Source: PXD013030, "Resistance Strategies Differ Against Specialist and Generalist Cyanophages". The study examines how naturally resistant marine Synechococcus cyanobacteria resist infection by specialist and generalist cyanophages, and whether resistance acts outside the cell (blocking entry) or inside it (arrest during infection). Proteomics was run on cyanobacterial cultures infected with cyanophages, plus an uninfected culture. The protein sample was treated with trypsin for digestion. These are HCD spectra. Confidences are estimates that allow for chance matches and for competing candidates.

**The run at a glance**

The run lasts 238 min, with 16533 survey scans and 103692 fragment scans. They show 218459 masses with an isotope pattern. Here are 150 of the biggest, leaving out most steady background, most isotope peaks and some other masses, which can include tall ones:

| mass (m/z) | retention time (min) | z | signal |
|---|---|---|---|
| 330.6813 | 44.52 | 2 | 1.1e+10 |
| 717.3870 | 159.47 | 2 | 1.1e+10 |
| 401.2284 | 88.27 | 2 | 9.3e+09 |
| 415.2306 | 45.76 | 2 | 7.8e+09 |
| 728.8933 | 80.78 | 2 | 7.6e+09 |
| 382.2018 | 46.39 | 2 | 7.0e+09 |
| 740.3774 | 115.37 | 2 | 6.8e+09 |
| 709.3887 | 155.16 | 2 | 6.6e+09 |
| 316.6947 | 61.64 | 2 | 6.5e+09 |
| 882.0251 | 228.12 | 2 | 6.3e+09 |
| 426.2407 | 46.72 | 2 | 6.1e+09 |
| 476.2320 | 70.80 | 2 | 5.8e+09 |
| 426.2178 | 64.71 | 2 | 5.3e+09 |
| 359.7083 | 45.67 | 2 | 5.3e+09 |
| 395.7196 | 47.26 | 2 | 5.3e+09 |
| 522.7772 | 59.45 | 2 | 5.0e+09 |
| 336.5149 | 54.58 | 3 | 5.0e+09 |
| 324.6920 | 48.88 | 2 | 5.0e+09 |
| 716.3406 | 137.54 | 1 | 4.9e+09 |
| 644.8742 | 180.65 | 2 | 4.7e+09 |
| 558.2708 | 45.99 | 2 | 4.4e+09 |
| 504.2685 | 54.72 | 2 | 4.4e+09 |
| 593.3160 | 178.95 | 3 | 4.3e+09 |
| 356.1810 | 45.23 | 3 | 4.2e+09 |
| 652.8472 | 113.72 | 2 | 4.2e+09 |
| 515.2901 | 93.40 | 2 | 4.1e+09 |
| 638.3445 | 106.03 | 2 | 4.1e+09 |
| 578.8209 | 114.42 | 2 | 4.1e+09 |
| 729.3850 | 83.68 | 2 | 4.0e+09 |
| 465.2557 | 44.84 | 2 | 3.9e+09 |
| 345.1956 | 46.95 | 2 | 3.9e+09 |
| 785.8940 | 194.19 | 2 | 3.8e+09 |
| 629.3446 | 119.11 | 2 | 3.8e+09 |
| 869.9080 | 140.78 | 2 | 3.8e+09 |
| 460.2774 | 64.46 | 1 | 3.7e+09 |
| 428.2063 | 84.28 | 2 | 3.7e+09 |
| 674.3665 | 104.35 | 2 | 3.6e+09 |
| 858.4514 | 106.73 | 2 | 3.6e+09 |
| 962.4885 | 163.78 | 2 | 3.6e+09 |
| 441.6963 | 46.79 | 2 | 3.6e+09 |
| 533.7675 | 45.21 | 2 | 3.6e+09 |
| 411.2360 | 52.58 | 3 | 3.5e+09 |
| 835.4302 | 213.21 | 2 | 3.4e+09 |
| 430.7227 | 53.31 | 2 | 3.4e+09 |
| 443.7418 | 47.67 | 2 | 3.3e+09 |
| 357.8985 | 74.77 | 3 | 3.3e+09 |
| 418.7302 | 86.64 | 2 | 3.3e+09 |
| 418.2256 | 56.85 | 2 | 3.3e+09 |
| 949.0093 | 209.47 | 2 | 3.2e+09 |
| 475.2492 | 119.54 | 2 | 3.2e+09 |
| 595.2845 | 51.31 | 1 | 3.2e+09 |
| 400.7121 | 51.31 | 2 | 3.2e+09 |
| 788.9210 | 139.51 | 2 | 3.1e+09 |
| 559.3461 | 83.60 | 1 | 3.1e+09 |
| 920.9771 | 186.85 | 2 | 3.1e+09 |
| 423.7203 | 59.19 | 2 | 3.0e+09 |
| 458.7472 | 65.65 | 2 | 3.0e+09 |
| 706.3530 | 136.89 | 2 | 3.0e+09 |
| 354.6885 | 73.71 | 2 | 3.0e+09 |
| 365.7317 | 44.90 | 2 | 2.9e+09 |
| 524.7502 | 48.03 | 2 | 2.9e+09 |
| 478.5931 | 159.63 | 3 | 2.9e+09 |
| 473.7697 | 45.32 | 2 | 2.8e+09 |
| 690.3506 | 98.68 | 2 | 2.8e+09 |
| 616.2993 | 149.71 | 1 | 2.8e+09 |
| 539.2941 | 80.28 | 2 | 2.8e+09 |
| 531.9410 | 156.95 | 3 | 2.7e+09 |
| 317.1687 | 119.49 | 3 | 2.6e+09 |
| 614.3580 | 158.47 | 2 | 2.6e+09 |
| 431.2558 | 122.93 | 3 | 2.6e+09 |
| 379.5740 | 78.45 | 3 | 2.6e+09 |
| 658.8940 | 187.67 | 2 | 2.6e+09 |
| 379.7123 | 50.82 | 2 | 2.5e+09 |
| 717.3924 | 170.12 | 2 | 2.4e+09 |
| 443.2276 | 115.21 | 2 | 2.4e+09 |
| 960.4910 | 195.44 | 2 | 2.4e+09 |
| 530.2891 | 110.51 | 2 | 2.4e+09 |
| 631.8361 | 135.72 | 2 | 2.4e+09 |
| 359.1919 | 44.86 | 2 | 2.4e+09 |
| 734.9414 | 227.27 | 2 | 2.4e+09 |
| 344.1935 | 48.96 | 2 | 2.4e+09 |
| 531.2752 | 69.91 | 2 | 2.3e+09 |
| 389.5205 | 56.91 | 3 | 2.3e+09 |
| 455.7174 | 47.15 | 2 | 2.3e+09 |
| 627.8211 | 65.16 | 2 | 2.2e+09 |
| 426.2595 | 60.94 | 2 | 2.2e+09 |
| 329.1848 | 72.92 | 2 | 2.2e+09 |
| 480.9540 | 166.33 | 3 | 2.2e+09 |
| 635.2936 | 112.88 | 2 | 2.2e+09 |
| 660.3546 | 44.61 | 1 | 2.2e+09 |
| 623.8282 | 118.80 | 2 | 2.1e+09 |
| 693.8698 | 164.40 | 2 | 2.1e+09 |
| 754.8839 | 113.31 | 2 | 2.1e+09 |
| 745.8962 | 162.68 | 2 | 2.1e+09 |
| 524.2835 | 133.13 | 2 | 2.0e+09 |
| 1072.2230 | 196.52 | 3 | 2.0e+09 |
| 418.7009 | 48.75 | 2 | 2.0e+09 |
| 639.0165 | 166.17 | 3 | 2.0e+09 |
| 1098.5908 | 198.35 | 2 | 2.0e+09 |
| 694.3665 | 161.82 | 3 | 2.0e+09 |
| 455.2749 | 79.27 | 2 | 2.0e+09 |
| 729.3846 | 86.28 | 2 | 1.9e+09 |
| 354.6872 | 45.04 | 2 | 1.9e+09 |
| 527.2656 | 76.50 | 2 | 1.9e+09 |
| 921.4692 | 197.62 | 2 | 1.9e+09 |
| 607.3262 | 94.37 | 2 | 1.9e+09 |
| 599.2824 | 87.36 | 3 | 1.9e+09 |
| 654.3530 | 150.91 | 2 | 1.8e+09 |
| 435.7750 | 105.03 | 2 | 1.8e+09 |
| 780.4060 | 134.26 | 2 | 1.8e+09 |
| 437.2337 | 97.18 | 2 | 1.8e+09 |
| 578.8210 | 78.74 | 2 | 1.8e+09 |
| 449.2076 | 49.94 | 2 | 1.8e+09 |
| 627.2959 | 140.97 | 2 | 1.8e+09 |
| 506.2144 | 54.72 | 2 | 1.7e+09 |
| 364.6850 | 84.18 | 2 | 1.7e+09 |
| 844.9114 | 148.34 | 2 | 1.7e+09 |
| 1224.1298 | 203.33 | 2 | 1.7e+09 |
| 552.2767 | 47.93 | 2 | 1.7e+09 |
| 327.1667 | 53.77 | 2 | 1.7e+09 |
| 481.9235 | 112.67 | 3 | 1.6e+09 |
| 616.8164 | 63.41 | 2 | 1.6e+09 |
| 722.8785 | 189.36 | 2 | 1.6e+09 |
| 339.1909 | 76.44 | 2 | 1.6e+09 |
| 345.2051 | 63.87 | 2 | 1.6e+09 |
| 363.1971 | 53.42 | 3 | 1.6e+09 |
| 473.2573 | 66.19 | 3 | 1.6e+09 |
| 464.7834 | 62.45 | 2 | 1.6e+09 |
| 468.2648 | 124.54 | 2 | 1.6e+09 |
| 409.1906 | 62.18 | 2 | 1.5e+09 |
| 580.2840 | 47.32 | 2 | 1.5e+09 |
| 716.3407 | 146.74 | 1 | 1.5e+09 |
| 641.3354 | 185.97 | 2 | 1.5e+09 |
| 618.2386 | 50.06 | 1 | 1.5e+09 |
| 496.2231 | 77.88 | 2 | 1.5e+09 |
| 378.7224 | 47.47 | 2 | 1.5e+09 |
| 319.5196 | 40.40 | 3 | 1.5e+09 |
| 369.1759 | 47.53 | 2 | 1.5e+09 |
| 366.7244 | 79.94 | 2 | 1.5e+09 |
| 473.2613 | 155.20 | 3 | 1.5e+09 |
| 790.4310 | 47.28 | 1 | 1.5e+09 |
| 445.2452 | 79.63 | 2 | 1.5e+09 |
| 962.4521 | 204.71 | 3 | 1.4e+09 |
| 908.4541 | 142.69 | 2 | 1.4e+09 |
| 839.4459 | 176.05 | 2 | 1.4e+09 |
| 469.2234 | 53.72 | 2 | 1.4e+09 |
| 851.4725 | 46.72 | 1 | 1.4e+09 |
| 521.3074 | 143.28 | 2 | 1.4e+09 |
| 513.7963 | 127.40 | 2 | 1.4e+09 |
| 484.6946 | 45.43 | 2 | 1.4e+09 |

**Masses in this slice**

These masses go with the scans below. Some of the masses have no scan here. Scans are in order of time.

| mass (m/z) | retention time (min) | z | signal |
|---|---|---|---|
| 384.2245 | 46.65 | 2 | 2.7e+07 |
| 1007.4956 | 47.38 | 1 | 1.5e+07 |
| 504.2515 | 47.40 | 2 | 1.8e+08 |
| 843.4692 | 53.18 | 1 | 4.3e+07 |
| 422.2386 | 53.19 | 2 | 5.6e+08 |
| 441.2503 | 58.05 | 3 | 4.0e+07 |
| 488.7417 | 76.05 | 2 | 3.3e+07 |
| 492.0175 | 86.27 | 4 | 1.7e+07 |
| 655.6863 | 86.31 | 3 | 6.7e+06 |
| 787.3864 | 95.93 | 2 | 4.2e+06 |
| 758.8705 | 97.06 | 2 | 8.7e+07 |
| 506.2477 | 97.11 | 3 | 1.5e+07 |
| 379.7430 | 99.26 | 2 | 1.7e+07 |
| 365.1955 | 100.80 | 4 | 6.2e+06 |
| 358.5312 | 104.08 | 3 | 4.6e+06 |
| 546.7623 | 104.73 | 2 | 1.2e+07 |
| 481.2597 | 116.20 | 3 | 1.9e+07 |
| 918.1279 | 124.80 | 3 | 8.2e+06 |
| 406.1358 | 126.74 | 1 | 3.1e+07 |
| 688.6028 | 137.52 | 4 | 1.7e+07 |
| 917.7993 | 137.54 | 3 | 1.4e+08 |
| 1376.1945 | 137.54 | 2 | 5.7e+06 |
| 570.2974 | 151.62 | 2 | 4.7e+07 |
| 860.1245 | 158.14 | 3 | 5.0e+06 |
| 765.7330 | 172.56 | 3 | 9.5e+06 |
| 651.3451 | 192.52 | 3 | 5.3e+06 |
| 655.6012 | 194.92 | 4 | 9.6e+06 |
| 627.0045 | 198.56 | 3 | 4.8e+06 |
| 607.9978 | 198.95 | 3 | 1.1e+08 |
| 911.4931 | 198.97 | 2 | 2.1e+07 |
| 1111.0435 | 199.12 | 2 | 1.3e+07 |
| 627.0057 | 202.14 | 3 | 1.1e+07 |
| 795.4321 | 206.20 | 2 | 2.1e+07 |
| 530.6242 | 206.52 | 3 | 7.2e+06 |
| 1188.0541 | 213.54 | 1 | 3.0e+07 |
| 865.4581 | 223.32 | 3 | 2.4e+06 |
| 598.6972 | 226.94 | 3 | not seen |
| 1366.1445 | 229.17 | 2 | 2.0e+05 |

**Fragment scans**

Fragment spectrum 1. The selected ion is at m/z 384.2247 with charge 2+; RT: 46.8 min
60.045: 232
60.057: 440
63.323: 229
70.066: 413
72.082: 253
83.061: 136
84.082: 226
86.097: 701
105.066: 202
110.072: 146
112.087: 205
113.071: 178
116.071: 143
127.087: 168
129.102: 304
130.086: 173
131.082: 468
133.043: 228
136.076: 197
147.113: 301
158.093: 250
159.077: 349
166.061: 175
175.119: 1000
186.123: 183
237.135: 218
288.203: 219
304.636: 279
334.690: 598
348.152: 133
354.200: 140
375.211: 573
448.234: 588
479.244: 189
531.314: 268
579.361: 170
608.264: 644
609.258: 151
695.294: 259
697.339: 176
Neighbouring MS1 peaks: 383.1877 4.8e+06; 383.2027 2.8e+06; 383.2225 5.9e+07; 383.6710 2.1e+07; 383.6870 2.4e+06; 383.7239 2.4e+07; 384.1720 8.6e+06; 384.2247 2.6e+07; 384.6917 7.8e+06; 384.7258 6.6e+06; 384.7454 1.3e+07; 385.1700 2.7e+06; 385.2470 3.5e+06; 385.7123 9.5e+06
Call: VHN(deam)GVIK (90%)
Annotated peaks: immonium V (72.082), immonium K-NH3 (84.082), immonium L/I (86.097), immonium H (110.072), y1-H2O (129.102), y1-NH3 (130.086), y1 (147.113), b2 (237.135), y6(2+) (334.690), y5 (531.314)

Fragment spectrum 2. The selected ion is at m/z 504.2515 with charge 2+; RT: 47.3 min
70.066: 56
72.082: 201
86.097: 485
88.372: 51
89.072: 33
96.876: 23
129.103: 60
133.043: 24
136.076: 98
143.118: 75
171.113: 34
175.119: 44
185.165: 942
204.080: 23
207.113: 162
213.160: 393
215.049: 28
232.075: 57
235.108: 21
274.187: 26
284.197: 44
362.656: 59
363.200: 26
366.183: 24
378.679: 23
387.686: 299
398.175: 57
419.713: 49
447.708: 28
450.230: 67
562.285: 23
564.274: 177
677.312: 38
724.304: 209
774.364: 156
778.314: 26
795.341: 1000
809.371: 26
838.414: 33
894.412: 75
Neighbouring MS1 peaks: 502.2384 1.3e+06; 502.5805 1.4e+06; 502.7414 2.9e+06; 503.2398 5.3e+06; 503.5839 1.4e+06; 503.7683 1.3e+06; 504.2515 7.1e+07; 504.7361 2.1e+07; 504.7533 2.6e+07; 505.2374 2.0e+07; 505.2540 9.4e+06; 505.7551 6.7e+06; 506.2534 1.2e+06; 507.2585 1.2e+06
Call: LVAC(cam)NSTSR (99%)
Annotated peaks: immonium V (72.082), immonium L/I (86.097), immonium C(cam) (133.043), VA-CO internal (143.118), VA internal (171.113), y1 (175.119), a2 (185.165), AC(cam)-CO internal (204.080), b2 (213.160), AC(cam) internal (232.075), b3 (284.197), y6(2+) (362.656), y3 (363.200), y7(2+) (398.175), y8(2+) (447.708), y4 (450.230), y5 (564.274), y6 (724.304), y7-NH3 (778.314), y7 (795.341), y8 (894.412)

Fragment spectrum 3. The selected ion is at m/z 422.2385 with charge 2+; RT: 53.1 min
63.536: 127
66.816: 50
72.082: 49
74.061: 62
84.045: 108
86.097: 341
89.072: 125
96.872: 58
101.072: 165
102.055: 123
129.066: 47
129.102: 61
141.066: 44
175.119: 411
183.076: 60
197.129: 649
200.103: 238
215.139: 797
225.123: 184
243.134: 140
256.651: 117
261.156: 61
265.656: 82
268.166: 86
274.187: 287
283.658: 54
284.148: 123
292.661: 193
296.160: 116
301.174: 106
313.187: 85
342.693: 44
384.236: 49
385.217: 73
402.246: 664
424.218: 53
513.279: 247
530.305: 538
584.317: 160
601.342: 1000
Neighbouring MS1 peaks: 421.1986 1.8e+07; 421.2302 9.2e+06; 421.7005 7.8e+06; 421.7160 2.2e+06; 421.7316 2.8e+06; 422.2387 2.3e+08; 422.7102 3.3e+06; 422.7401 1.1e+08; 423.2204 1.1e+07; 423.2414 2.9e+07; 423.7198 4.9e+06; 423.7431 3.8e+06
Call: ELAQQVR (99%)
Annotated peaks: immonium V (72.082), immonium E-H2O (84.045), immonium L/I (86.097), immonium Q (101.072), a1 (102.055), y1 (175.119), AQ internal (200.103), a2 (215.139), b2-H2O (225.123), b2 (243.134), y4(2+) (265.656), y2 (274.187), y5-NH3(2+) (292.661), b3-H2O (296.160), y5(2+) (301.174), LAQ internal (313.187), y3-H2O (384.236), y3-NH3 (385.217), y3 (402.246), b4-H2O (424.218), y4-NH3 (513.279), y4 (530.305), y5-NH3 (584.317), y5 (601.342)

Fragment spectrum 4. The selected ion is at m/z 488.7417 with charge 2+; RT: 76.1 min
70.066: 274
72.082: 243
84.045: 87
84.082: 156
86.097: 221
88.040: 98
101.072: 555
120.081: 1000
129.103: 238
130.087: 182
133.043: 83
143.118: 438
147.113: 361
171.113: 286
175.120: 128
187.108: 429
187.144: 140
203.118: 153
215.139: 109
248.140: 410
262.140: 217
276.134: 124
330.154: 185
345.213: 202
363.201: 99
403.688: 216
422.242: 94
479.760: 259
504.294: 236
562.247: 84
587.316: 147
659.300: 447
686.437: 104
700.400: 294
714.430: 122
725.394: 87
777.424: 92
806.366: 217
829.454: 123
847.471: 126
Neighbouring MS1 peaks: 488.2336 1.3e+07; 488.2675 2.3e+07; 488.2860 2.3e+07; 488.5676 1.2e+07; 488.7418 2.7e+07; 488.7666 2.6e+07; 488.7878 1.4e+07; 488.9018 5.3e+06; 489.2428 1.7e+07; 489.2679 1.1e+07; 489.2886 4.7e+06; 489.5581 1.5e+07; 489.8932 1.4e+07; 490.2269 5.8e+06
Call: AVFPNEDGK (98%)
Annotated peaks: immonium P (70.066), immonium V (72.082), immonium E-H2O (84.045), immonium K-NH3 (84.082), immonium D (88.040), immonium F (120.081), y1-H2O (129.103), y1-NH3 (130.087), a2 (143.118), y1 (147.113), b2 (171.113), y2-NH3 (187.108), y6(2+) (330.154), y7(2+) (403.688), y5 (562.247), y6 (659.300), y7 (806.366)

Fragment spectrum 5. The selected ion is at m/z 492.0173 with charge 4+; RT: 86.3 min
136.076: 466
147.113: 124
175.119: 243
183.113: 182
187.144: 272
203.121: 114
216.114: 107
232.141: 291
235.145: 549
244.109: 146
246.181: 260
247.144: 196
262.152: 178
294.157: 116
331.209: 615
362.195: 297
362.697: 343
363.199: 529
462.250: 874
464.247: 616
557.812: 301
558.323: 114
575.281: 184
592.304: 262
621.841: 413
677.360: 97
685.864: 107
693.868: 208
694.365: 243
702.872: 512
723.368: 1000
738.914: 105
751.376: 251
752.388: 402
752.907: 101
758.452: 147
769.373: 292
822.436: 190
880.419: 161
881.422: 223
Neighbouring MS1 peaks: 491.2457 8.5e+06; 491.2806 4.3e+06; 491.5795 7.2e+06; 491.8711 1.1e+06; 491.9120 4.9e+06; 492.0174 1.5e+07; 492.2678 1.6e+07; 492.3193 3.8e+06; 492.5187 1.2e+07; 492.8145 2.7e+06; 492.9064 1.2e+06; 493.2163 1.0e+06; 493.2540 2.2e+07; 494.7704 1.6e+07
Call: VGHSLTQQGRPVSGVMVGR (99%)
Annotated peaks: y1 (175.119), y2 (232.141), b3 (294.157), y3 (331.209), b7(2+) (362.195), y4 (462.250), y11(2+) (557.812), y12(2+) (621.841), y13-NH3(2+) (677.360), y13(2+) (685.864), b14-H2O(2+) (693.868), b14-NH3(2+) (694.365), b14(2+) (702.872)

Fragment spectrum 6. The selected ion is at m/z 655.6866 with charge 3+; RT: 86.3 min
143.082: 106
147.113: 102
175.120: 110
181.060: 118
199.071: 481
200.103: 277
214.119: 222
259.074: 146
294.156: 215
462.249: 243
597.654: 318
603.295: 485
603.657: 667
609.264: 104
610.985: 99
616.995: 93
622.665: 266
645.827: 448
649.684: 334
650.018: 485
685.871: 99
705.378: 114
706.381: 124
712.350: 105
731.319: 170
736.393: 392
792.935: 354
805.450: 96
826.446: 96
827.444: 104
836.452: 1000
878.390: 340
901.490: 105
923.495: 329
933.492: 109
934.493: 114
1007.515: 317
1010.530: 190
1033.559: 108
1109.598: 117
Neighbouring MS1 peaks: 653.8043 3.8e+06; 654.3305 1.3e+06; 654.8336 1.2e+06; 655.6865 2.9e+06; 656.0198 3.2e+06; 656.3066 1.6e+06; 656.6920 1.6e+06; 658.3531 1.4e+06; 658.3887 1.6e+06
Same neutral mass as scan 5, in a different charge state and at about the same time. Recurring here: that scan's b3, y1, y4 and y13(2+).
Call: VGHSLTQQGRPVSGVMVGR (99%)
Annotated peaks: y1 (175.120), b3 (294.156), y4 (462.249), y17(3+) (603.657), y18(3+) (622.665), precursor-H2O(3+) (649.684), precursor-NH3(3+) (650.018), y13(2+) (685.871), y7 (705.378), y14(2+) (736.393), y15(2+) (792.935), y16-H2O(2+) (827.444), y16(2+) (836.452), y9 (901.490), y18(2+) (933.492)
Another precursor seems to contribute: AQVSPPPLESQR/2 at m/z 654.85, with b2 (200.103), y7 (826.446), y8 (923.495), y9 (1010.530), y10 (1109.598)

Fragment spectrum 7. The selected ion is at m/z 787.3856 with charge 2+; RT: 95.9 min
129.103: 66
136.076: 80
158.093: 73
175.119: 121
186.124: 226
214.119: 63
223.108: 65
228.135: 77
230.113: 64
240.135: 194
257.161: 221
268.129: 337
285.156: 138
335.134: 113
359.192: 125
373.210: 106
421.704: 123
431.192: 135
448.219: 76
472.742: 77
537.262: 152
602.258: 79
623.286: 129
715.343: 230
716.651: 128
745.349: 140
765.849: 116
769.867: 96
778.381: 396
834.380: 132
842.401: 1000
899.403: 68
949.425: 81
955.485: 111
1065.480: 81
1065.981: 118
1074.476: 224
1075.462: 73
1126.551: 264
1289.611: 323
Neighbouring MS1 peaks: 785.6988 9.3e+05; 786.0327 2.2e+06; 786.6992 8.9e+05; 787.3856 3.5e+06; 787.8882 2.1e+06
Call: (cam)-QVYGNLPPTENER (45%)
Annotated peaks: immonium Y (136.076), a1 (158.093), y1 (175.119), NL internal (228.135), a2 (257.161), b2-NH3 (268.129), b2 (285.156), YGN internal (335.134), y7(2+) (421.704), b3-NH3 (431.192), b3 (448.219), b5-NH3 (602.258), b6-NH3 (715.343), y6 (745.349), precursor-H2O(2+) (778.381), y7 (842.401), y8 (955.485), y10 (1126.551), y11 (1289.611)

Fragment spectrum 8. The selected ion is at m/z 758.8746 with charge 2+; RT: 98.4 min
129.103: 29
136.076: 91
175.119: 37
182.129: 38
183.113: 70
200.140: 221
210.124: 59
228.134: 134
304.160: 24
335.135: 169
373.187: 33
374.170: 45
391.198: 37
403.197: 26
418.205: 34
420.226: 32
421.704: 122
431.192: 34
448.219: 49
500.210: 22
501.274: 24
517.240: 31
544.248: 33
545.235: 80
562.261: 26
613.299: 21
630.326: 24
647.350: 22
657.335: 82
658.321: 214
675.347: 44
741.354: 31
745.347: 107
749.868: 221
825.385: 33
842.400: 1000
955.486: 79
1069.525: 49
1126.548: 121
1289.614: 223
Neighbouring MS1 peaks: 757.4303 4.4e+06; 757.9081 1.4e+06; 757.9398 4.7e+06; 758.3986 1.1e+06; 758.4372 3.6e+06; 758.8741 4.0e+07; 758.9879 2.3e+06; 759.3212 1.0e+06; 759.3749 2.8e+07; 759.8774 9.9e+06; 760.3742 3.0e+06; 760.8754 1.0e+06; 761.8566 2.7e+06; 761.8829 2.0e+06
Call: QVYGNLPPTENER (99%)
Annotated peaks: immonium Y (136.076), y1 (175.119), a2 (200.140), b2-H2O (210.124), b2 (228.134), y2 (304.160), YGN internal (335.135), b3-H2O (373.187), b3-NH3 (374.170), b3 (391.198), y3 (418.205), a4 (420.226), y7(2+) (421.704), b4-NH3 (431.192), b4 (448.219), b5-H2O (544.248), b5-NH3 (545.235), b5 (562.261), a6 (647.350), b6-H2O (657.335), b6-NH3 (658.321), b6 (675.347), y6 (745.347), precursor-H2O(2+) (749.868), y7 (842.400), y8 (955.486), y9 (1069.525), y10 (1126.548), y11 (1289.614)

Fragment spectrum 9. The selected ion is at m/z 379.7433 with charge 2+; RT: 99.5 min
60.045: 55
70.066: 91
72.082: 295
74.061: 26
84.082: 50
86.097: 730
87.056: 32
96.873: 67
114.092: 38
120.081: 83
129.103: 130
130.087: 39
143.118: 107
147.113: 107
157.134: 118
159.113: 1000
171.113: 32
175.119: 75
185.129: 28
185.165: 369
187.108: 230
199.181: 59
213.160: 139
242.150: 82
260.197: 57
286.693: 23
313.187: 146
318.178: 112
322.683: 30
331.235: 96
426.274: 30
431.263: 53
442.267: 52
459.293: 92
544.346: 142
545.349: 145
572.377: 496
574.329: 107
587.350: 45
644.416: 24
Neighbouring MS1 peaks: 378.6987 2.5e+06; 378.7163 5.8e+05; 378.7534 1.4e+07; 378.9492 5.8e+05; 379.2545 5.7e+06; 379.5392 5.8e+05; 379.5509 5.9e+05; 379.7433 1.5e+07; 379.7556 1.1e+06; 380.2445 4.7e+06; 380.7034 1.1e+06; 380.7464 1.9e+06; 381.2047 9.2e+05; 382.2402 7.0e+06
Call: SVLQALK (99%)
Annotated peaks: a1 (60.045), immonium V (72.082), immonium K-NH3 (84.082), immonium L/I (86.097), y1-H2O (129.103), y1-NH3 (130.087), y1 (147.113), AL-CO internal (157.134), a2 (159.113), AL internal (185.129), VL-CO internal (185.165), b2 (187.108), VL internal (213.160), LQ internal (242.150), y2 (260.197), y5(2+) (286.693), LQA internal (313.187), y3 (331.235), LQAL internal (426.274), y4-NH3 (442.267), y4 (459.293), y5 (572.377)

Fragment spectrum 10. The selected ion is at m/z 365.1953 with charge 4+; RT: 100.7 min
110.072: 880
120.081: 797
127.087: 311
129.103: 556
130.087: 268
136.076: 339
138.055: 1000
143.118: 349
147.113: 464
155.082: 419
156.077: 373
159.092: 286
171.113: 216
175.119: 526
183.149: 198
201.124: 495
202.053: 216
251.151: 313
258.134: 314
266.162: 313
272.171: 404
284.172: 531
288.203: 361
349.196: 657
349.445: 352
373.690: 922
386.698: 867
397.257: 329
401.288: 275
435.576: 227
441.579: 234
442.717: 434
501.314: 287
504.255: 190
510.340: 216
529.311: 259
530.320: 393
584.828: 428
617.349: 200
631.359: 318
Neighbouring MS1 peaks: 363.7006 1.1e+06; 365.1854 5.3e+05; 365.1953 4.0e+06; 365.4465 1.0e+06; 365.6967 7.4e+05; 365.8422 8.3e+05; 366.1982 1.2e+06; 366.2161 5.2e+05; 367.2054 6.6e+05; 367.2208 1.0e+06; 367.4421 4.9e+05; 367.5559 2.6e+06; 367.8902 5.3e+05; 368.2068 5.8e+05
Call: AM(ox)AFREPELLHK (90%)
Annotated peaks: immonium H (110.072), immonium F (120.081), y1-H2O (129.103), y1-NH3 (130.087), y1 (147.113), b2-CH4SO (155.082), y2-H2O (266.162), y2 (284.172), precursor-CH4SO(4+) (349.196), precursor-CH4SO(4+)+i (349.445), y3 (397.257), AFRE internal (504.255), y4 (510.340), y9(2+) (584.828)

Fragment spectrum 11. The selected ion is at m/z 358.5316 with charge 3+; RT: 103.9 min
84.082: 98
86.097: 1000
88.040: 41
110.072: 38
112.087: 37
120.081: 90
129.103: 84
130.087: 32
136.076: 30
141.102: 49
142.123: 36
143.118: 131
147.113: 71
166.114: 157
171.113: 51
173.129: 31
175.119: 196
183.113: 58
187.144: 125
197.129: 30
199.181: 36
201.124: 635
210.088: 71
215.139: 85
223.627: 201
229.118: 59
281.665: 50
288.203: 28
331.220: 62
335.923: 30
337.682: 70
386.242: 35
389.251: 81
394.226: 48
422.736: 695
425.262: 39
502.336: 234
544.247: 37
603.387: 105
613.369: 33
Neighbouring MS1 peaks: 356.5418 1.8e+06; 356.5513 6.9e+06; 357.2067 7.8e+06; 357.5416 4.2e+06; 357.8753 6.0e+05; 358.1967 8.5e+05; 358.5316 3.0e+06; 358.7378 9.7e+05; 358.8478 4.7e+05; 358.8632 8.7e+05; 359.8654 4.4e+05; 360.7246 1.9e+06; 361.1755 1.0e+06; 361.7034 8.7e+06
Call: DLGLIDDRR picked at isotope +1 (99%)
Annotated peaks: immonium L/I (86.097), a1 (88.040), immonium R-NH3 (112.087), LG-CO internal (143.118), y2(2+) (166.114), LG internal (171.113), y1 (175.119), a2 (201.124), y3(2+) (223.627), b2 (229.118), y2 (331.220), y5(2+) (337.682), y6(2+) (394.226), y7(2+) (422.736), y4-NH3 (544.247)

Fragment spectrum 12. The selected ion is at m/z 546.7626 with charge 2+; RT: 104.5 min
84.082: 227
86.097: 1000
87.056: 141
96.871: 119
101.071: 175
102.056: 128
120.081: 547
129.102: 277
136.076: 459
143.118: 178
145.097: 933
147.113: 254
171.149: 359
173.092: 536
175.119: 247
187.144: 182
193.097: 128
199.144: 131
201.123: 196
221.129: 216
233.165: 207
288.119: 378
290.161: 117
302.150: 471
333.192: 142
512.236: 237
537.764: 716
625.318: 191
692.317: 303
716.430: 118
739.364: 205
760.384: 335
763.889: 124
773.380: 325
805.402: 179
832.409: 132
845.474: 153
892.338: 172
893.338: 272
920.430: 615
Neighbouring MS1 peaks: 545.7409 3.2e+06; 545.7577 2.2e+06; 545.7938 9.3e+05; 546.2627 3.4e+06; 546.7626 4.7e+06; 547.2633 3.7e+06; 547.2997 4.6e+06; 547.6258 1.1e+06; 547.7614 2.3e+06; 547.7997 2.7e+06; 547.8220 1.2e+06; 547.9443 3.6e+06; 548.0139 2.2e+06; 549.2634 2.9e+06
Call: TADIC(cam)QAWK (99%)
Annotated peaks: immonium K-NH3 (84.082), immonium L/I (86.097), immonium Q (101.071), y1-H2O (129.102), a2 (145.097), y1 (147.113), b2 (173.092), b3 (288.119), y2 (333.192), y5 (692.317), y6 (805.402), y7 (920.430)

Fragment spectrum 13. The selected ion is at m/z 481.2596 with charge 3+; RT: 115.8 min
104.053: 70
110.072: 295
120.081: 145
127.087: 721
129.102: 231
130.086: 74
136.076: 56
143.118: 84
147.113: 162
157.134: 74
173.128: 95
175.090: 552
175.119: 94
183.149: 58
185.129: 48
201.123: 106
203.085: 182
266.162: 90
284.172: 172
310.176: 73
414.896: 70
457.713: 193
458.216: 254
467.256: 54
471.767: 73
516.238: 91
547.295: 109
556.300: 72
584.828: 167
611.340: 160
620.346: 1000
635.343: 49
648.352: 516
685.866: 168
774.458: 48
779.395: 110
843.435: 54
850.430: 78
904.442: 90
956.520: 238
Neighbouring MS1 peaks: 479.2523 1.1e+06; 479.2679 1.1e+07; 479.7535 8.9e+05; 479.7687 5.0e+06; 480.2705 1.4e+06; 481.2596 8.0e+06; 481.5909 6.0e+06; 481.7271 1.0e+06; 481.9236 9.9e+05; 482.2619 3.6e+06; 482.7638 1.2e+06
Relative to scan 10, the neutral mass is about 16.00 Da lighter. The peaks in common include scan 10's y1, y2 and y9(2+).
Call: AMAFREPELLHK (90%)
Annotated peaks: immonium M (104.053), immonium H (110.072), immonium F (120.081), y1-H2O (129.102), y1-NH3 (130.086), y1 (147.113), a2 (175.090), b2 (203.085), y2-H2O (266.162), y2 (284.172), b8-H2O(2+) (457.713), y9(2+) (584.828), y10-H2O(2+) (611.340), y10(2+) (620.346), y11(2+) (685.866)

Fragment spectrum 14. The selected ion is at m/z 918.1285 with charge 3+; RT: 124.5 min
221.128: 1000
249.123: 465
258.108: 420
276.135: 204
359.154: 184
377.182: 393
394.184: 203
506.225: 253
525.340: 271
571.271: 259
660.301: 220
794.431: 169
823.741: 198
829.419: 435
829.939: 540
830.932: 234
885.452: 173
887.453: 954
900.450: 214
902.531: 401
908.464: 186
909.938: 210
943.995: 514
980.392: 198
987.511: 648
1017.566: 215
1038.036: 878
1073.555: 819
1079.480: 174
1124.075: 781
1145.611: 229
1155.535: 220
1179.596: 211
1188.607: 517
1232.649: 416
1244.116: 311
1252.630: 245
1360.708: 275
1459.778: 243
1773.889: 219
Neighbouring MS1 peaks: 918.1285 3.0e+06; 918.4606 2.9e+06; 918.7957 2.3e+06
Call: TFQETATSLN(deam)AQVQSQDGQVETLKK (98%)
Annotated peaks: a2 (221.128), b2 (249.123), QE internal (258.108), FQ internal (276.135), QET internal (359.154), b3 (377.182), b4 (506.225), b6-H2O (660.301), y15(2+) (829.939), y16(2+) (887.453), y8 (902.531), y17(2+) (943.995), y18(2+) (987.511), y9 (1017.566), y19(2+) (1038.036), y20(2+) (1073.555), y21(2+) (1124.075), y10 (1145.611), y22-H2O(2+) (1179.596), y22(2+) (1188.607), y11 (1232.649), y23-NH3(2+) (1244.116), y23(2+) (1252.630), y12 (1360.708), y13 (1459.778), y16 (1773.889)

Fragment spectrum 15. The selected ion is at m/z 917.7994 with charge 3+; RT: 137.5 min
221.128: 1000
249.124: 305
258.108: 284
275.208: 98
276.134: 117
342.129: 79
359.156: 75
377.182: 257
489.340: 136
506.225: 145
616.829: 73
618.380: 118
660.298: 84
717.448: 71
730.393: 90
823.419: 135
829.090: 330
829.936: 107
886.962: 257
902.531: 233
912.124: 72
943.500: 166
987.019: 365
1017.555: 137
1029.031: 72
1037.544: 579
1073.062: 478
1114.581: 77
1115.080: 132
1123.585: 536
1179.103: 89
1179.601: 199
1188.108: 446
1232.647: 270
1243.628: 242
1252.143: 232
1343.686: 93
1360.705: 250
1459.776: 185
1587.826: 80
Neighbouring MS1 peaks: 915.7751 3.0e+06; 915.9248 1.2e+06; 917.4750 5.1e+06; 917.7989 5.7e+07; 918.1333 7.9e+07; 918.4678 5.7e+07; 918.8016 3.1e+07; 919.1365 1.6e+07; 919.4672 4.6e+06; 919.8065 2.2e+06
Compared with scan 14, this peptide measures about 0.99 Da lighter. Recurring here: scan 14's b3, b4, y8, y9, y11, y12, y13 and y15(2+). Moved by the same mass, divided by the ion's charge: that scan's y16(2+) to 886.962, y17(2+) to 943.500, y18(2+) to 987.019, y19(2+) to 1037.544, y20(2+) to 1073.062.
Call: TFQETATSLNAQVQSQDGQVETLKK (99%)
Annotated peaks: a2 (221.128), b2 (249.124), QE internal (258.108), y2 (275.208), FQ internal (276.134), QET internal (359.156), b3 (377.182), y4 (489.340), b4 (506.225), y11(2+) (616.829), y5 (618.380), b6-H2O (660.298), y6 (717.448), y13(2+) (730.393), y15(2+) (829.936), y16(2+) (886.962), y8 (902.531), precursor-NH3(3+) (912.124), y17(2+) (943.500), y18(2+) (987.019), y9 (1017.555), y19-NH3(2+) (1029.031), y19(2+) (1037.544), y20(2+) (1073.062), y21-H2O(2+) (1114.581), y21-NH3(2+) (1115.080), y21(2+) (1123.585), y22-H2O(2+) (1179.103), y22-NH3(2+) (1179.601), y22(2+) (1188.108), y11 (1232.647), y23-NH3(2+) (1243.628), y23(2+) (1252.143), y12-NH3 (1343.686), y12 (1360.705), y13 (1459.776), y14 (1587.826)

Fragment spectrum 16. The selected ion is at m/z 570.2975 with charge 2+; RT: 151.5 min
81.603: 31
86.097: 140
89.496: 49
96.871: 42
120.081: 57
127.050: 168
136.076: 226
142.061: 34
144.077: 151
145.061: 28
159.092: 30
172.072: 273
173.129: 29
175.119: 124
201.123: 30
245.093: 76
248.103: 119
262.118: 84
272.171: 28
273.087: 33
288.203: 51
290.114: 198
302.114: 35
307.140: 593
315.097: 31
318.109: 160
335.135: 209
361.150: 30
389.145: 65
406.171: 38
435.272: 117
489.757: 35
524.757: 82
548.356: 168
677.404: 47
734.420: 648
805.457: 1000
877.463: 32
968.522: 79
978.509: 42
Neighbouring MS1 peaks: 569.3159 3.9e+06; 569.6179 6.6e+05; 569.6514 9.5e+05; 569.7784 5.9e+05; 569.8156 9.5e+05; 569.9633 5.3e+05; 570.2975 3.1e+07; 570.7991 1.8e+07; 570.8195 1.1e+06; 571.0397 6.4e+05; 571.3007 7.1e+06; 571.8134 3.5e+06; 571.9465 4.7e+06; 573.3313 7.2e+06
Call: (cam)-NYAGEIFLR (75%)
Annotated peaks: immonium L/I (86.097), immonium F (120.081), immonium Y (136.076), a1 (144.077), b1 (172.072), y1 (175.119), y2 (288.203), a2 (307.140), b2-NH3 (318.109), b2 (335.135), b3-NH3 (389.145), b3 (406.171), y3 (435.272), y4 (548.356), y5 (677.404), y6 (734.420), y7 (805.457), y8 (968.522)

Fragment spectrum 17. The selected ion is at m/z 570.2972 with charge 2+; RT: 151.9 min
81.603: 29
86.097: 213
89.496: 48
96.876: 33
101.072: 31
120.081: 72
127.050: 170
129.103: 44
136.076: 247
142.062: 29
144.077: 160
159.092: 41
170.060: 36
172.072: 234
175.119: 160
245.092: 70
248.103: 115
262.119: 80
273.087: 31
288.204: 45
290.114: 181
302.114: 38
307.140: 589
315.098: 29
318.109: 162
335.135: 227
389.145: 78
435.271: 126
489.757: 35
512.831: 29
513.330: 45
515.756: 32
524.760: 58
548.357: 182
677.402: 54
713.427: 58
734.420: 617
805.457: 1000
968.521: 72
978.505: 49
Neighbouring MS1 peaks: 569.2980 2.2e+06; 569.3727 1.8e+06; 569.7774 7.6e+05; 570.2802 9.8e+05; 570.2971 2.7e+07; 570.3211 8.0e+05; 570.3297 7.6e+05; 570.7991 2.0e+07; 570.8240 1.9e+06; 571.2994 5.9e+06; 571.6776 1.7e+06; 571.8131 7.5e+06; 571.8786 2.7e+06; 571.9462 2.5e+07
Call: (cam)-NYAGEIFLR (75%)
Annotated peaks: immonium L/I (86.097), immonium F (120.081), immonium Y (136.076), a1 (144.077), b1 (172.072), y1 (175.119), y2 (288.204), a2 (307.140), b2-NH3 (318.109), b2 (335.135), b3-NH3 (389.145), y3 (435.271), y4 (548.357), y5 (677.402), y6 (734.420), y7 (805.457), y8 (968.521)

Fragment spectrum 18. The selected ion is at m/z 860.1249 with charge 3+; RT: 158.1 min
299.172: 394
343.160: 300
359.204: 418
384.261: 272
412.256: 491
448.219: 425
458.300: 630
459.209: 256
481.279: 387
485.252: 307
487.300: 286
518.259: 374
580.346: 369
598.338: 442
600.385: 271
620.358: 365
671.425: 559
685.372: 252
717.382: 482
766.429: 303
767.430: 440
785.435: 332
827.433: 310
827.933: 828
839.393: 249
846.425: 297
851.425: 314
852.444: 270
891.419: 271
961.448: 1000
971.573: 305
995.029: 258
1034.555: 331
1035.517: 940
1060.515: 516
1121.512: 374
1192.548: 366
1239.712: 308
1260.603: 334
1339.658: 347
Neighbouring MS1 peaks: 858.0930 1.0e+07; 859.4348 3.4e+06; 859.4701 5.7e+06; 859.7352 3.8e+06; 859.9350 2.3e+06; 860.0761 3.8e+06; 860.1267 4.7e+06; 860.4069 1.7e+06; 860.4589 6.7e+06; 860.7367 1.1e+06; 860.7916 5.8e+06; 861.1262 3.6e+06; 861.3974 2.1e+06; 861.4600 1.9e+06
Call: ITEDLW(ox)THVVEPATADLALKPSR (30%)
Annotated peaks: y3 (359.204), b4 (459.209), y4 (487.300), y5 (600.385), y12(2+) (620.358), y6 (671.425), y18-H2O(2+) (995.029), y12 (1239.712), b11 (1339.658)

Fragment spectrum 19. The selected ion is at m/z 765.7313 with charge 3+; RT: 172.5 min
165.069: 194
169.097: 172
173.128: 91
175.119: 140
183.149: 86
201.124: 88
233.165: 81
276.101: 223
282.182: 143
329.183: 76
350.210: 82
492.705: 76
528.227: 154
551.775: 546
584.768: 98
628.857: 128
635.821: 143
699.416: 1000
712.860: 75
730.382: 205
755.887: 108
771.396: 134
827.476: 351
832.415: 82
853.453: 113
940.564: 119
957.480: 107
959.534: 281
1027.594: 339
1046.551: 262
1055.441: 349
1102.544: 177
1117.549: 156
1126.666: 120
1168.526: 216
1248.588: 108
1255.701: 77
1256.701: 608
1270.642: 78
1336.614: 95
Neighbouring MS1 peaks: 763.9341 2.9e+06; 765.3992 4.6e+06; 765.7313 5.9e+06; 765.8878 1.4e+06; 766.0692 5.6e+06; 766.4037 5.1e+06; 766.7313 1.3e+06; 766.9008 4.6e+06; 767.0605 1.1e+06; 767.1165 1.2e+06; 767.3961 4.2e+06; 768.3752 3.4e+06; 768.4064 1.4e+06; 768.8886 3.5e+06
Call: EHAPFDTEGALVSIQPGTGLVR picked at isotope +1 (90%)
Annotated peaks: AP internal (169.097), SI-CO internal (173.128), y1 (175.119), SI internal (201.124), SIQ internal (329.183), y7(2+) (350.210), b9(2+) (492.705), b10(2+) (528.227), b11(2+) (584.768), y7 (699.416), y8 (827.476), y9 (940.564), y10 (1027.594), b10 (1055.441), y11 (1126.666), b11 (1168.526), b13-H2O (1336.614)

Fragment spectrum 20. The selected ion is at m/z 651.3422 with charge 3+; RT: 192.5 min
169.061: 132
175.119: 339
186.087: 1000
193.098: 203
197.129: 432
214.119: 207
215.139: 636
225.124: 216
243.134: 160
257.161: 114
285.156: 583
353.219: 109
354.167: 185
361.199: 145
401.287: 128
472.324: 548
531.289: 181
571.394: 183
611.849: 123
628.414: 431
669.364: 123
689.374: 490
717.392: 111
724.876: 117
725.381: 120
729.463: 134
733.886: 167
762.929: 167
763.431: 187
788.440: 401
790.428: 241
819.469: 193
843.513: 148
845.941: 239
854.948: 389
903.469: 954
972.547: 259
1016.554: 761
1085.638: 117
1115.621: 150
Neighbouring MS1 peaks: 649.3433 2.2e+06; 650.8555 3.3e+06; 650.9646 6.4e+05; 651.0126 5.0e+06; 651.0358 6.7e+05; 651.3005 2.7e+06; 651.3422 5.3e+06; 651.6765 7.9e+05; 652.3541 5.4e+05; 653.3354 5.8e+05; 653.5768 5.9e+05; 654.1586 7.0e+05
Call: unidentified
A peptide near this m/z would explain some peaks: ANVLDVSQLWR/2 at m/z 650.86, with y1 (175.119), b2 (186.087), b3 (285.156), y2 (361.199), y5 (689.374), y6 (788.440), y7 (903.469), y8 (1016.554), y9 (1115.621)

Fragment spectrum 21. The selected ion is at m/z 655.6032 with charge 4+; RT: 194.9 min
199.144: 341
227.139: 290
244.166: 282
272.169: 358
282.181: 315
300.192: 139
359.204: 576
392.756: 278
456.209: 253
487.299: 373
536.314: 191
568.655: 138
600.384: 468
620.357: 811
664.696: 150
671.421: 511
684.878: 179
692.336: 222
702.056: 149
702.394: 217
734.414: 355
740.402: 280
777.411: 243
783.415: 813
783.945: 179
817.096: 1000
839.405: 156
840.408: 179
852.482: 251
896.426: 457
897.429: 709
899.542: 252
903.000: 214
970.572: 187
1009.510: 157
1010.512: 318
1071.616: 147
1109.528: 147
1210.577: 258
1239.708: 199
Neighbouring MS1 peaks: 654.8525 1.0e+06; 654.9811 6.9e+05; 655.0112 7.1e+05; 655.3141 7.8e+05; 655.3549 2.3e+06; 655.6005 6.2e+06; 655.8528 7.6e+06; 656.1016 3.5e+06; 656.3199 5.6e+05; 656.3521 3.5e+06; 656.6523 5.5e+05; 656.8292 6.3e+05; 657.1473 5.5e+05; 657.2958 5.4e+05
Call: (cam)-ITEDLWTHVVEPATADLALKPSR (40%); ITED(cam)LWTHVVEPATADLALKPSR (15%); ITE(cam)DLWTHVVEPATADLALKPSR (15%)
The doubt is over which residue is modified.
Annotated peaks for the leading candidate: VV internal (199.144), a2 (244.166), y3 (359.204), y7(2+) (392.756), PATAD internal (456.209), y4 (487.299), y10(2+) (536.314), y16(3+) (568.655), y5 (600.384), y12(2+) (620.357), y6 (671.421), y13(2+) (684.878), y19(3+) (702.056), y19(3+)+i (702.394), y14(2+) (734.414), y20(3+) (740.402), y21(3+) (783.415), y15(2+) (783.945), y22(3+) (817.096), y16(2+) (852.482), y17(2+) (903.000), y9 (970.572), b18(2+) (1010.512), y10 (1071.616), y12 (1239.708)

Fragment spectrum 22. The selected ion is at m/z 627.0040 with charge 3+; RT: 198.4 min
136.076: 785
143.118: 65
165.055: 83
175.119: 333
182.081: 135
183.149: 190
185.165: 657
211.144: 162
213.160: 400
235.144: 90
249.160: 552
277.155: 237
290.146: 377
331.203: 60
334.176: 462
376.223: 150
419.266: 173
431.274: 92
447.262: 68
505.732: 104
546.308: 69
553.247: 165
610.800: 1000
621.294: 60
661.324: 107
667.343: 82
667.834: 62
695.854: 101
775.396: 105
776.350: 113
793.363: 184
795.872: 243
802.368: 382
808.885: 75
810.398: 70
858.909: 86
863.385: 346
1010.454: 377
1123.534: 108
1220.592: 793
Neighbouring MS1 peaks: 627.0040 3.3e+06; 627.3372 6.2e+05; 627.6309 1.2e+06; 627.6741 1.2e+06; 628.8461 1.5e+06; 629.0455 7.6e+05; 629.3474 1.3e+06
Call: IVYLGLPLFSDDDAK(cam)R (70%)
Annotated peaks: immonium Y (136.076), y1 (175.119), LP-CO internal (183.149), a2 (185.165), LP internal (211.144), b2 (213.160), YL-CO internal (249.160), YL internal (277.155), YLG internal (334.176), b3 (376.223), y3 (431.274), YLGL internal (447.262), y8(2+) (505.732), y10(2+) (610.800), y5 (661.324), y11(2+) (667.343), y12(2+) (695.854), y6 (776.350), y7 (863.385), y8 (1010.454), y9 (1123.534), y10 (1220.592)

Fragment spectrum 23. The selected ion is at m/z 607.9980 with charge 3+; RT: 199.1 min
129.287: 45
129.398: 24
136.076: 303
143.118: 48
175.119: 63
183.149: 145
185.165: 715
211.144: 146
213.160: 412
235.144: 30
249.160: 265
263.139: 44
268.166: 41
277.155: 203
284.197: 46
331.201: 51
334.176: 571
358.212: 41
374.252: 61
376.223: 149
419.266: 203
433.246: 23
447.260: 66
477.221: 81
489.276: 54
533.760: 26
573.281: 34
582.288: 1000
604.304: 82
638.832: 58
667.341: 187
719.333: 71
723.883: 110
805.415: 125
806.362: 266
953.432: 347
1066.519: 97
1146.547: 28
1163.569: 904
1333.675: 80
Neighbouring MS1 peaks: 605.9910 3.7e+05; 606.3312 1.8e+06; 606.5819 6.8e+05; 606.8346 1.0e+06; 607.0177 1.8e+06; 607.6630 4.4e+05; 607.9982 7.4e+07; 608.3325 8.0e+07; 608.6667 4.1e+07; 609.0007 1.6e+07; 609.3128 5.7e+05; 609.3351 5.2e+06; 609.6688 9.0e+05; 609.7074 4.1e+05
Call: IVYLGLPLFSDDDAKR (99%)
Annotated peaks: immonium Y (136.076), y1 (175.119), LP-CO internal (183.149), a2 (185.165), LP internal (211.144), b2 (213.160), VY-CO internal (235.144), YL-CO internal (249.160), VY internal (263.139), GLP internal (268.166), YL internal (277.155), LGL internal (284.197), YLG internal (334.176), b3-H2O (358.212), y3 (374.252), b3 (376.223), VYLG internal (433.246), YLGL internal (447.260), y8(2+) (477.221), y4 (489.276), y9(2+) (533.760), y10-H2O(2+) (573.281), y10(2+) (582.288), y5 (604.304), y11(2+) (638.832), y12(2+) (667.341), y6 (719.333), y13(2+) (723.883), y14(2+) (805.415), y7 (806.362), y8 (953.432), y9 (1066.519), y10-NH3 (1146.547), y10 (1163.569), y12 (1333.675)

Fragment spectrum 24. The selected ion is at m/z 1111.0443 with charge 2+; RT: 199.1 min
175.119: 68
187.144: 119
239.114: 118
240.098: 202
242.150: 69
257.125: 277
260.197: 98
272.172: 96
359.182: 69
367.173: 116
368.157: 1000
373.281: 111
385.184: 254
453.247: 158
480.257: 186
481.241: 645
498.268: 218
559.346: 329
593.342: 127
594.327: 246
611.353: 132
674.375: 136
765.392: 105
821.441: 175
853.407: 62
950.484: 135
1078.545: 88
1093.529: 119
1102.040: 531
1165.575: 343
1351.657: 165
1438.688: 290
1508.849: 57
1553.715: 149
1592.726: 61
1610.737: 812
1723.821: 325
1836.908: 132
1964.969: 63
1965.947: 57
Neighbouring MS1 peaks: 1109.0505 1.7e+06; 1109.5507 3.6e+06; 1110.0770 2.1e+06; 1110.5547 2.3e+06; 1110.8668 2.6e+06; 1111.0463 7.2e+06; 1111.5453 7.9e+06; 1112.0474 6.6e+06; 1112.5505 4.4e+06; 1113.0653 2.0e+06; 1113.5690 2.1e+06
Call: QQQLLGDSWSQEFDGELIK (99%)
Annotated peaks: b2-H2O (239.114), b2-NH3 (240.098), QL internal (242.150), b2 (257.125), y2 (260.197), b3-H2O (367.173), b3-NH3 (368.157), y3 (373.281), b3 (385.184), b4-H2O (480.257), b4-NH3 (481.241), b4 (498.268), y5 (559.346), b5-H2O (593.342), b5-NH3 (594.327), b5 (611.353), y6 (674.375), b7-H2O (765.392), y7 (821.441), b8-NH3 (853.407), y8 (950.484), y9 (1078.545), precursor-H2O(2+) (1102.040), y10 (1165.575), y11 (1351.657), y12 (1438.688), y13 (1553.715), y14-H2O (1592.726), y14 (1610.737), y15 (1723.821), y16 (1836.908), y17 (1964.969)

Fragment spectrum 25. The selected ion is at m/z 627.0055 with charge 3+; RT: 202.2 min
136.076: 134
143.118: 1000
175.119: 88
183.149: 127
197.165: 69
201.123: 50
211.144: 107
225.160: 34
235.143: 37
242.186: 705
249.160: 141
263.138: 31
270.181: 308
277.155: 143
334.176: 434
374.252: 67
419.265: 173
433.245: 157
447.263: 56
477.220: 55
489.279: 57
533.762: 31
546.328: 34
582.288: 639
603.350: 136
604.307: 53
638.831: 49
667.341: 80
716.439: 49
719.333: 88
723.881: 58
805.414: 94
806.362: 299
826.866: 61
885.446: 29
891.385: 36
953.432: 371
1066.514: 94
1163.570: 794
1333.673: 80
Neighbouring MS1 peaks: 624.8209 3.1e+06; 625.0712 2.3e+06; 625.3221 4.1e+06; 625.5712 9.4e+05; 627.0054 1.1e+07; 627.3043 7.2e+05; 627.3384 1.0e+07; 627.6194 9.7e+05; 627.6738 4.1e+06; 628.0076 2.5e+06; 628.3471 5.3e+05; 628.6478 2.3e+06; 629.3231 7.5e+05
Against scan 23, this peptide measures about 57.02 Da heavier. Recurring here: that scan's y9(2+), y10, y10(2+), y11(2+), y12, y12(2+), y13(2+) and y14(2+). Moved by the same mass: scan 23's b2 to 270.181, b3 to 433.245.
Call: (cam)-IVYLGLPLFSDDDAKR (70%)
Annotated peaks: immonium Y (136.076), a1 (143.118), y1 (175.119), LP-CO internal (183.149), LP internal (211.144), VY-CO internal (235.143), a2 (242.186), YL-CO internal (249.160), VY internal (263.138), b2 (270.181), YL internal (277.155), YLG internal (334.176), y3 (374.252), b3 (433.245), YLGL internal (447.263), y8(2+) (477.220), y4 (489.279), y9(2+) (533.762), b4 (546.328), y10(2+) (582.288), b5 (603.350), y5 (604.307), y11(2+) (638.831), y12(2+) (667.341), b6 (716.439), y6 (719.333), y13(2+) (723.881), y14(2+) (805.414), y7 (806.362), y8 (953.432), y9 (1066.514), y10 (1163.570), y12 (1333.673)

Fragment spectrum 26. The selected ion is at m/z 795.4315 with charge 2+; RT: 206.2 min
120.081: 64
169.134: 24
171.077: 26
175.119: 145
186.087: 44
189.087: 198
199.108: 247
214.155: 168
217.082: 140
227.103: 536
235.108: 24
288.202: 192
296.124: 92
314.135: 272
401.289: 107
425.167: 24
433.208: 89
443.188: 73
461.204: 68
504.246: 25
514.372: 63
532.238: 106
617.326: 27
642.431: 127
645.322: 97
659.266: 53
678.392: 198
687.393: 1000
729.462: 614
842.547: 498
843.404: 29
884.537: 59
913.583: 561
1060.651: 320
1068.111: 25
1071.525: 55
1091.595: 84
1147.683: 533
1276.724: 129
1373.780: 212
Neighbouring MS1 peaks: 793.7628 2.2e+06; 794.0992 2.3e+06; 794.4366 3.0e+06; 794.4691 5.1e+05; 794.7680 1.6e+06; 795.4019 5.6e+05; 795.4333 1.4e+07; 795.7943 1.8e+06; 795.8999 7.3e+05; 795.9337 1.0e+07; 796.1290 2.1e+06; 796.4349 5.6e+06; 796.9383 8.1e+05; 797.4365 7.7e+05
Call: SEPESFALSQLILR (99%)
Annotated peaks: immonium F (120.081), y1 (175.119), a2 (189.087), EP-CO internal (199.108), b2 (217.082), EP internal (227.103), SF internal (235.108), y2 (288.202), b3-H2O (296.124), b3 (314.135), y3 (401.289), b4-H2O (425.167), PESF internal (461.204), y4 (514.372), PESFA internal (532.238), y5 (642.431), PESFAL internal (645.322), b6-H2O (659.266), y12-H2O(2+) (678.392), y12(2+) (687.393), y6 (729.462), y7 (842.547), y8 (913.583), y9 (1060.651), y10 (1147.683), y11 (1276.724), y12 (1373.780)

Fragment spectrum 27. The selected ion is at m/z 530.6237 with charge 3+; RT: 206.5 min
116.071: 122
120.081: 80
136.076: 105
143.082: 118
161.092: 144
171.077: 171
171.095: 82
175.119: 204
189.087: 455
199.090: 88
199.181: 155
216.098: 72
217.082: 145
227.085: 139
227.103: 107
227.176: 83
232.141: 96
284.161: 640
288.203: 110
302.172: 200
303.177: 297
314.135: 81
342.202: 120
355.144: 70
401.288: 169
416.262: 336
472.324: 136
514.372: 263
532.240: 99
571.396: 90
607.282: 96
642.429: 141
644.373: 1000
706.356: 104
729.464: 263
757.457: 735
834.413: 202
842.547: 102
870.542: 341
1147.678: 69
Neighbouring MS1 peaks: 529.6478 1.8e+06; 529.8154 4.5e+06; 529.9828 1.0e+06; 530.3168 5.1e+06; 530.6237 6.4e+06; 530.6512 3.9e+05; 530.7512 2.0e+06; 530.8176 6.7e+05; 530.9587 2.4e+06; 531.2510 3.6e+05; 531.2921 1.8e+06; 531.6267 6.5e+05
Same neutral mass as scan 26, at another charge and at about the same time. Recurring here: that scan's y1, y2, y3, y4, y5, y6, y7 and y10.
Call: SEPESFALSQLILR (99%)
Annotated peaks: immonium F (120.081), y1 (175.119), a2 (189.087), b2 (217.082), y2 (288.203), b3 (314.135), y3 (401.288), y4 (514.372), PESFA internal (532.240), y5 (642.429), y6 (729.464), y7 (842.547), y10 (1147.678)
Another precursor seems to contribute: STLLDLIAGR/2 at m/z 529.81, with y2 (232.141), b3 (302.172), y3 (303.177), y4 (416.262), y6 (644.373), y7 (757.457), y8 (870.542)

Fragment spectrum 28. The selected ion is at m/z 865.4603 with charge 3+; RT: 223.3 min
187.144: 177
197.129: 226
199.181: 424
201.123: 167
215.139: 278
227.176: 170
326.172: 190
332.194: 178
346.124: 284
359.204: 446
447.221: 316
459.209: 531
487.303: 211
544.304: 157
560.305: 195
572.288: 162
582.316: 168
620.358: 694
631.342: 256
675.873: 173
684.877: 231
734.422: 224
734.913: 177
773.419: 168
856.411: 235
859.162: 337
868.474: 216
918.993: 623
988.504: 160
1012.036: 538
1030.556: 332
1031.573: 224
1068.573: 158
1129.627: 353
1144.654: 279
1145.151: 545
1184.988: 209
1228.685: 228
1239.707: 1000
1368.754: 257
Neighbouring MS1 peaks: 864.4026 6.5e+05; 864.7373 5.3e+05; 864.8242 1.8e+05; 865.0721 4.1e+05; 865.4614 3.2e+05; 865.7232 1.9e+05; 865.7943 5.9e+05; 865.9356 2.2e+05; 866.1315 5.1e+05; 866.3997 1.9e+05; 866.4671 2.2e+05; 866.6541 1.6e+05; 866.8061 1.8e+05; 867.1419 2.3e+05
Call: unassigned

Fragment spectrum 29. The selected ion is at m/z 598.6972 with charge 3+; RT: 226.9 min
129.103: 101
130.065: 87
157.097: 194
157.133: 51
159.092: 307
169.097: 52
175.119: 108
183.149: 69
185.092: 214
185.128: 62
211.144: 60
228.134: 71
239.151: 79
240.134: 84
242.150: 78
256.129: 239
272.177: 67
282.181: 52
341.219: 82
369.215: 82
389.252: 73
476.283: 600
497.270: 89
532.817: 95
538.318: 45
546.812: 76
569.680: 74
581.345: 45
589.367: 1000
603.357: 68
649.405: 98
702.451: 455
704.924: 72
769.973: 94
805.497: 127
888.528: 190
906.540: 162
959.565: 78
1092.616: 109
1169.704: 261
Call: SPALQKPLAWLISTLR (99%)
Annotated peaks: a2 (157.097), AL-CO internal (157.133), immonium W (159.092), PA internal (169.097), y1 (175.119), PL-CO internal (183.149), b2 (185.092), AL internal (185.128), PL internal (211.144), a3 (228.134), LQ internal (242.150), b3 (256.129), PAL internal (282.181), a4 (341.219), b4 (369.215), y3 (389.252), y4 (476.283), b5 (497.270), b10(2+) (546.812), y15(3+) (569.680), PLAWL internal (581.345), y5 (589.367), b11(2+) (603.357), y11(2+) (649.405), y6 (702.451), y12-NH3(2+) (704.924), y13(2+) (769.973), y14(2+) (805.497), y7 (888.528), b9 (906.540), y8 (959.565), b10 (1092.616), y10 (1169.704)

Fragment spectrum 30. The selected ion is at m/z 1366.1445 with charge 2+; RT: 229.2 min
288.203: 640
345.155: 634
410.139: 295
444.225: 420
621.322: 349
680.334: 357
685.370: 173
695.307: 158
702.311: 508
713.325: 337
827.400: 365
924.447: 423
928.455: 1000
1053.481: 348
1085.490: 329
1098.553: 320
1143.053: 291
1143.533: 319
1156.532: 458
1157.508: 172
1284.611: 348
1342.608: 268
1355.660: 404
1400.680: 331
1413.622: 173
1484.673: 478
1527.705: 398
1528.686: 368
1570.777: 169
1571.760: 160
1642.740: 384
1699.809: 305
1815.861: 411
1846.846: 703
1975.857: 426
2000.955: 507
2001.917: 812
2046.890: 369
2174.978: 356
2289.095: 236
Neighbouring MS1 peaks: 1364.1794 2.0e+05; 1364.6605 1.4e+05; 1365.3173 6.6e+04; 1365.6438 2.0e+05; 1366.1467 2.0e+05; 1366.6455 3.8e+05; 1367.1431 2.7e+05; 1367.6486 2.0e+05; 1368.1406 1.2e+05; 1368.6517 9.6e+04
Call: SAWVLGAAEGFDGDAGEAVTFNYDLR (99%)
Annotated peaks: y2 (288.203), b3 (345.155), b4 (444.225), y5 (680.334), b7 (685.370), y6 (827.400), b10-H2O (924.447), y7 (928.455), y9 (1098.553), y11 (1284.611), y12 (1355.660), y14 (1527.705), y15 (1642.740), y17 (1846.846), y18 (1975.857), y19 (2046.890), y21 (2174.978)

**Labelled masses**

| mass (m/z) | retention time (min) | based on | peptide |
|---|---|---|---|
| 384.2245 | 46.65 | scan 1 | VHN(deam)GVIK |
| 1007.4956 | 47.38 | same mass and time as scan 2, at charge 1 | LVAC(cam)NSTSR |
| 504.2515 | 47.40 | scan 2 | LVAC(cam)NSTSR |
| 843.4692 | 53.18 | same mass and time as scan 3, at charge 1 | ELAQQVR |
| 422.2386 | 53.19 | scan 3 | ELAQQVR |
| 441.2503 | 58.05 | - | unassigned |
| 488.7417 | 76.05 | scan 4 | AVFPNEDGK |
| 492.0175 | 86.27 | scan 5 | VGHSLTQQGRPVSGVMVGR |
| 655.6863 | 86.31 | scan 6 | VGHSLTQQGRPVSGVMVGR |
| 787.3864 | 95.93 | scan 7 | (cam)-QVYGNLPPTENER (only a guess) |
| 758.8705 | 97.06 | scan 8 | QVYGNLPPTENER |
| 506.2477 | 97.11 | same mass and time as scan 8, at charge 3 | QVYGNLPPTENER |
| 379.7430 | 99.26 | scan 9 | SVLQALK |
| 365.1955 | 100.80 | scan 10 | AM(ox)AFREPELLHK |
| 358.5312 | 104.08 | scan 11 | DLGLIDDRR picked at isotope +1 |
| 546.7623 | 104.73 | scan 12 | TADIC(cam)QAWK |
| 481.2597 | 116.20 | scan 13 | AMAFREPELLHK |
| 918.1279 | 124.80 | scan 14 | TFQETATSLN(deam)AQVQSQDGQVETLKK |
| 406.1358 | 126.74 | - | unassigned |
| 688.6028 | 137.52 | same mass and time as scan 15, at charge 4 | TFQETATSLNAQVQSQDGQVETLKK |
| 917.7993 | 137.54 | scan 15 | TFQETATSLNAQVQSQDGQVETLKK |
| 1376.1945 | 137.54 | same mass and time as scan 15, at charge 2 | TFQETATSLNAQVQSQDGQVETLKK |
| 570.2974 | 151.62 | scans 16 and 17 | (cam)-NYAGEIFLR (uncertain) |
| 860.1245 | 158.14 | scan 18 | ITEDLW(ox)THVVEPATADLALKPSR (only a guess) |
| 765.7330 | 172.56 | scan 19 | EHAPFDTEGALVSIQPGTGLVR picked at isotope +1 |
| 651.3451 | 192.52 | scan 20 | unassigned |
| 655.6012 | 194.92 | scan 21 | (cam)-ITEDLWTHVVEPATADLALKPSR (only a guess) |
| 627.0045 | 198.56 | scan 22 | IVYLGLPLFSDDDAK(cam)R (uncertain) |
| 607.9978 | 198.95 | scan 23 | IVYLGLPLFSDDDAKR |
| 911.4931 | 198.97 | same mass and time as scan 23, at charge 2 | IVYLGLPLFSDDDAKR |
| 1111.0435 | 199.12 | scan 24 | QQQLLGDSWSQEFDGELIK |
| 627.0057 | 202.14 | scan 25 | (cam)-IVYLGLPLFSDDDAKR (uncertain) |
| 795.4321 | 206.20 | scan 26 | SEPESFALSQLILR |
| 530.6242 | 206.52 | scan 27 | SEPESFALSQLILR |
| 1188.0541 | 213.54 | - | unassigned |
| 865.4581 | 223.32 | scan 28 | unassigned |
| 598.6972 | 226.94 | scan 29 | SPALQKPLAWLISTLR |
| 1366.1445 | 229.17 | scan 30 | SAWVLGAAEGFDGDAGEAVTFNYDLR |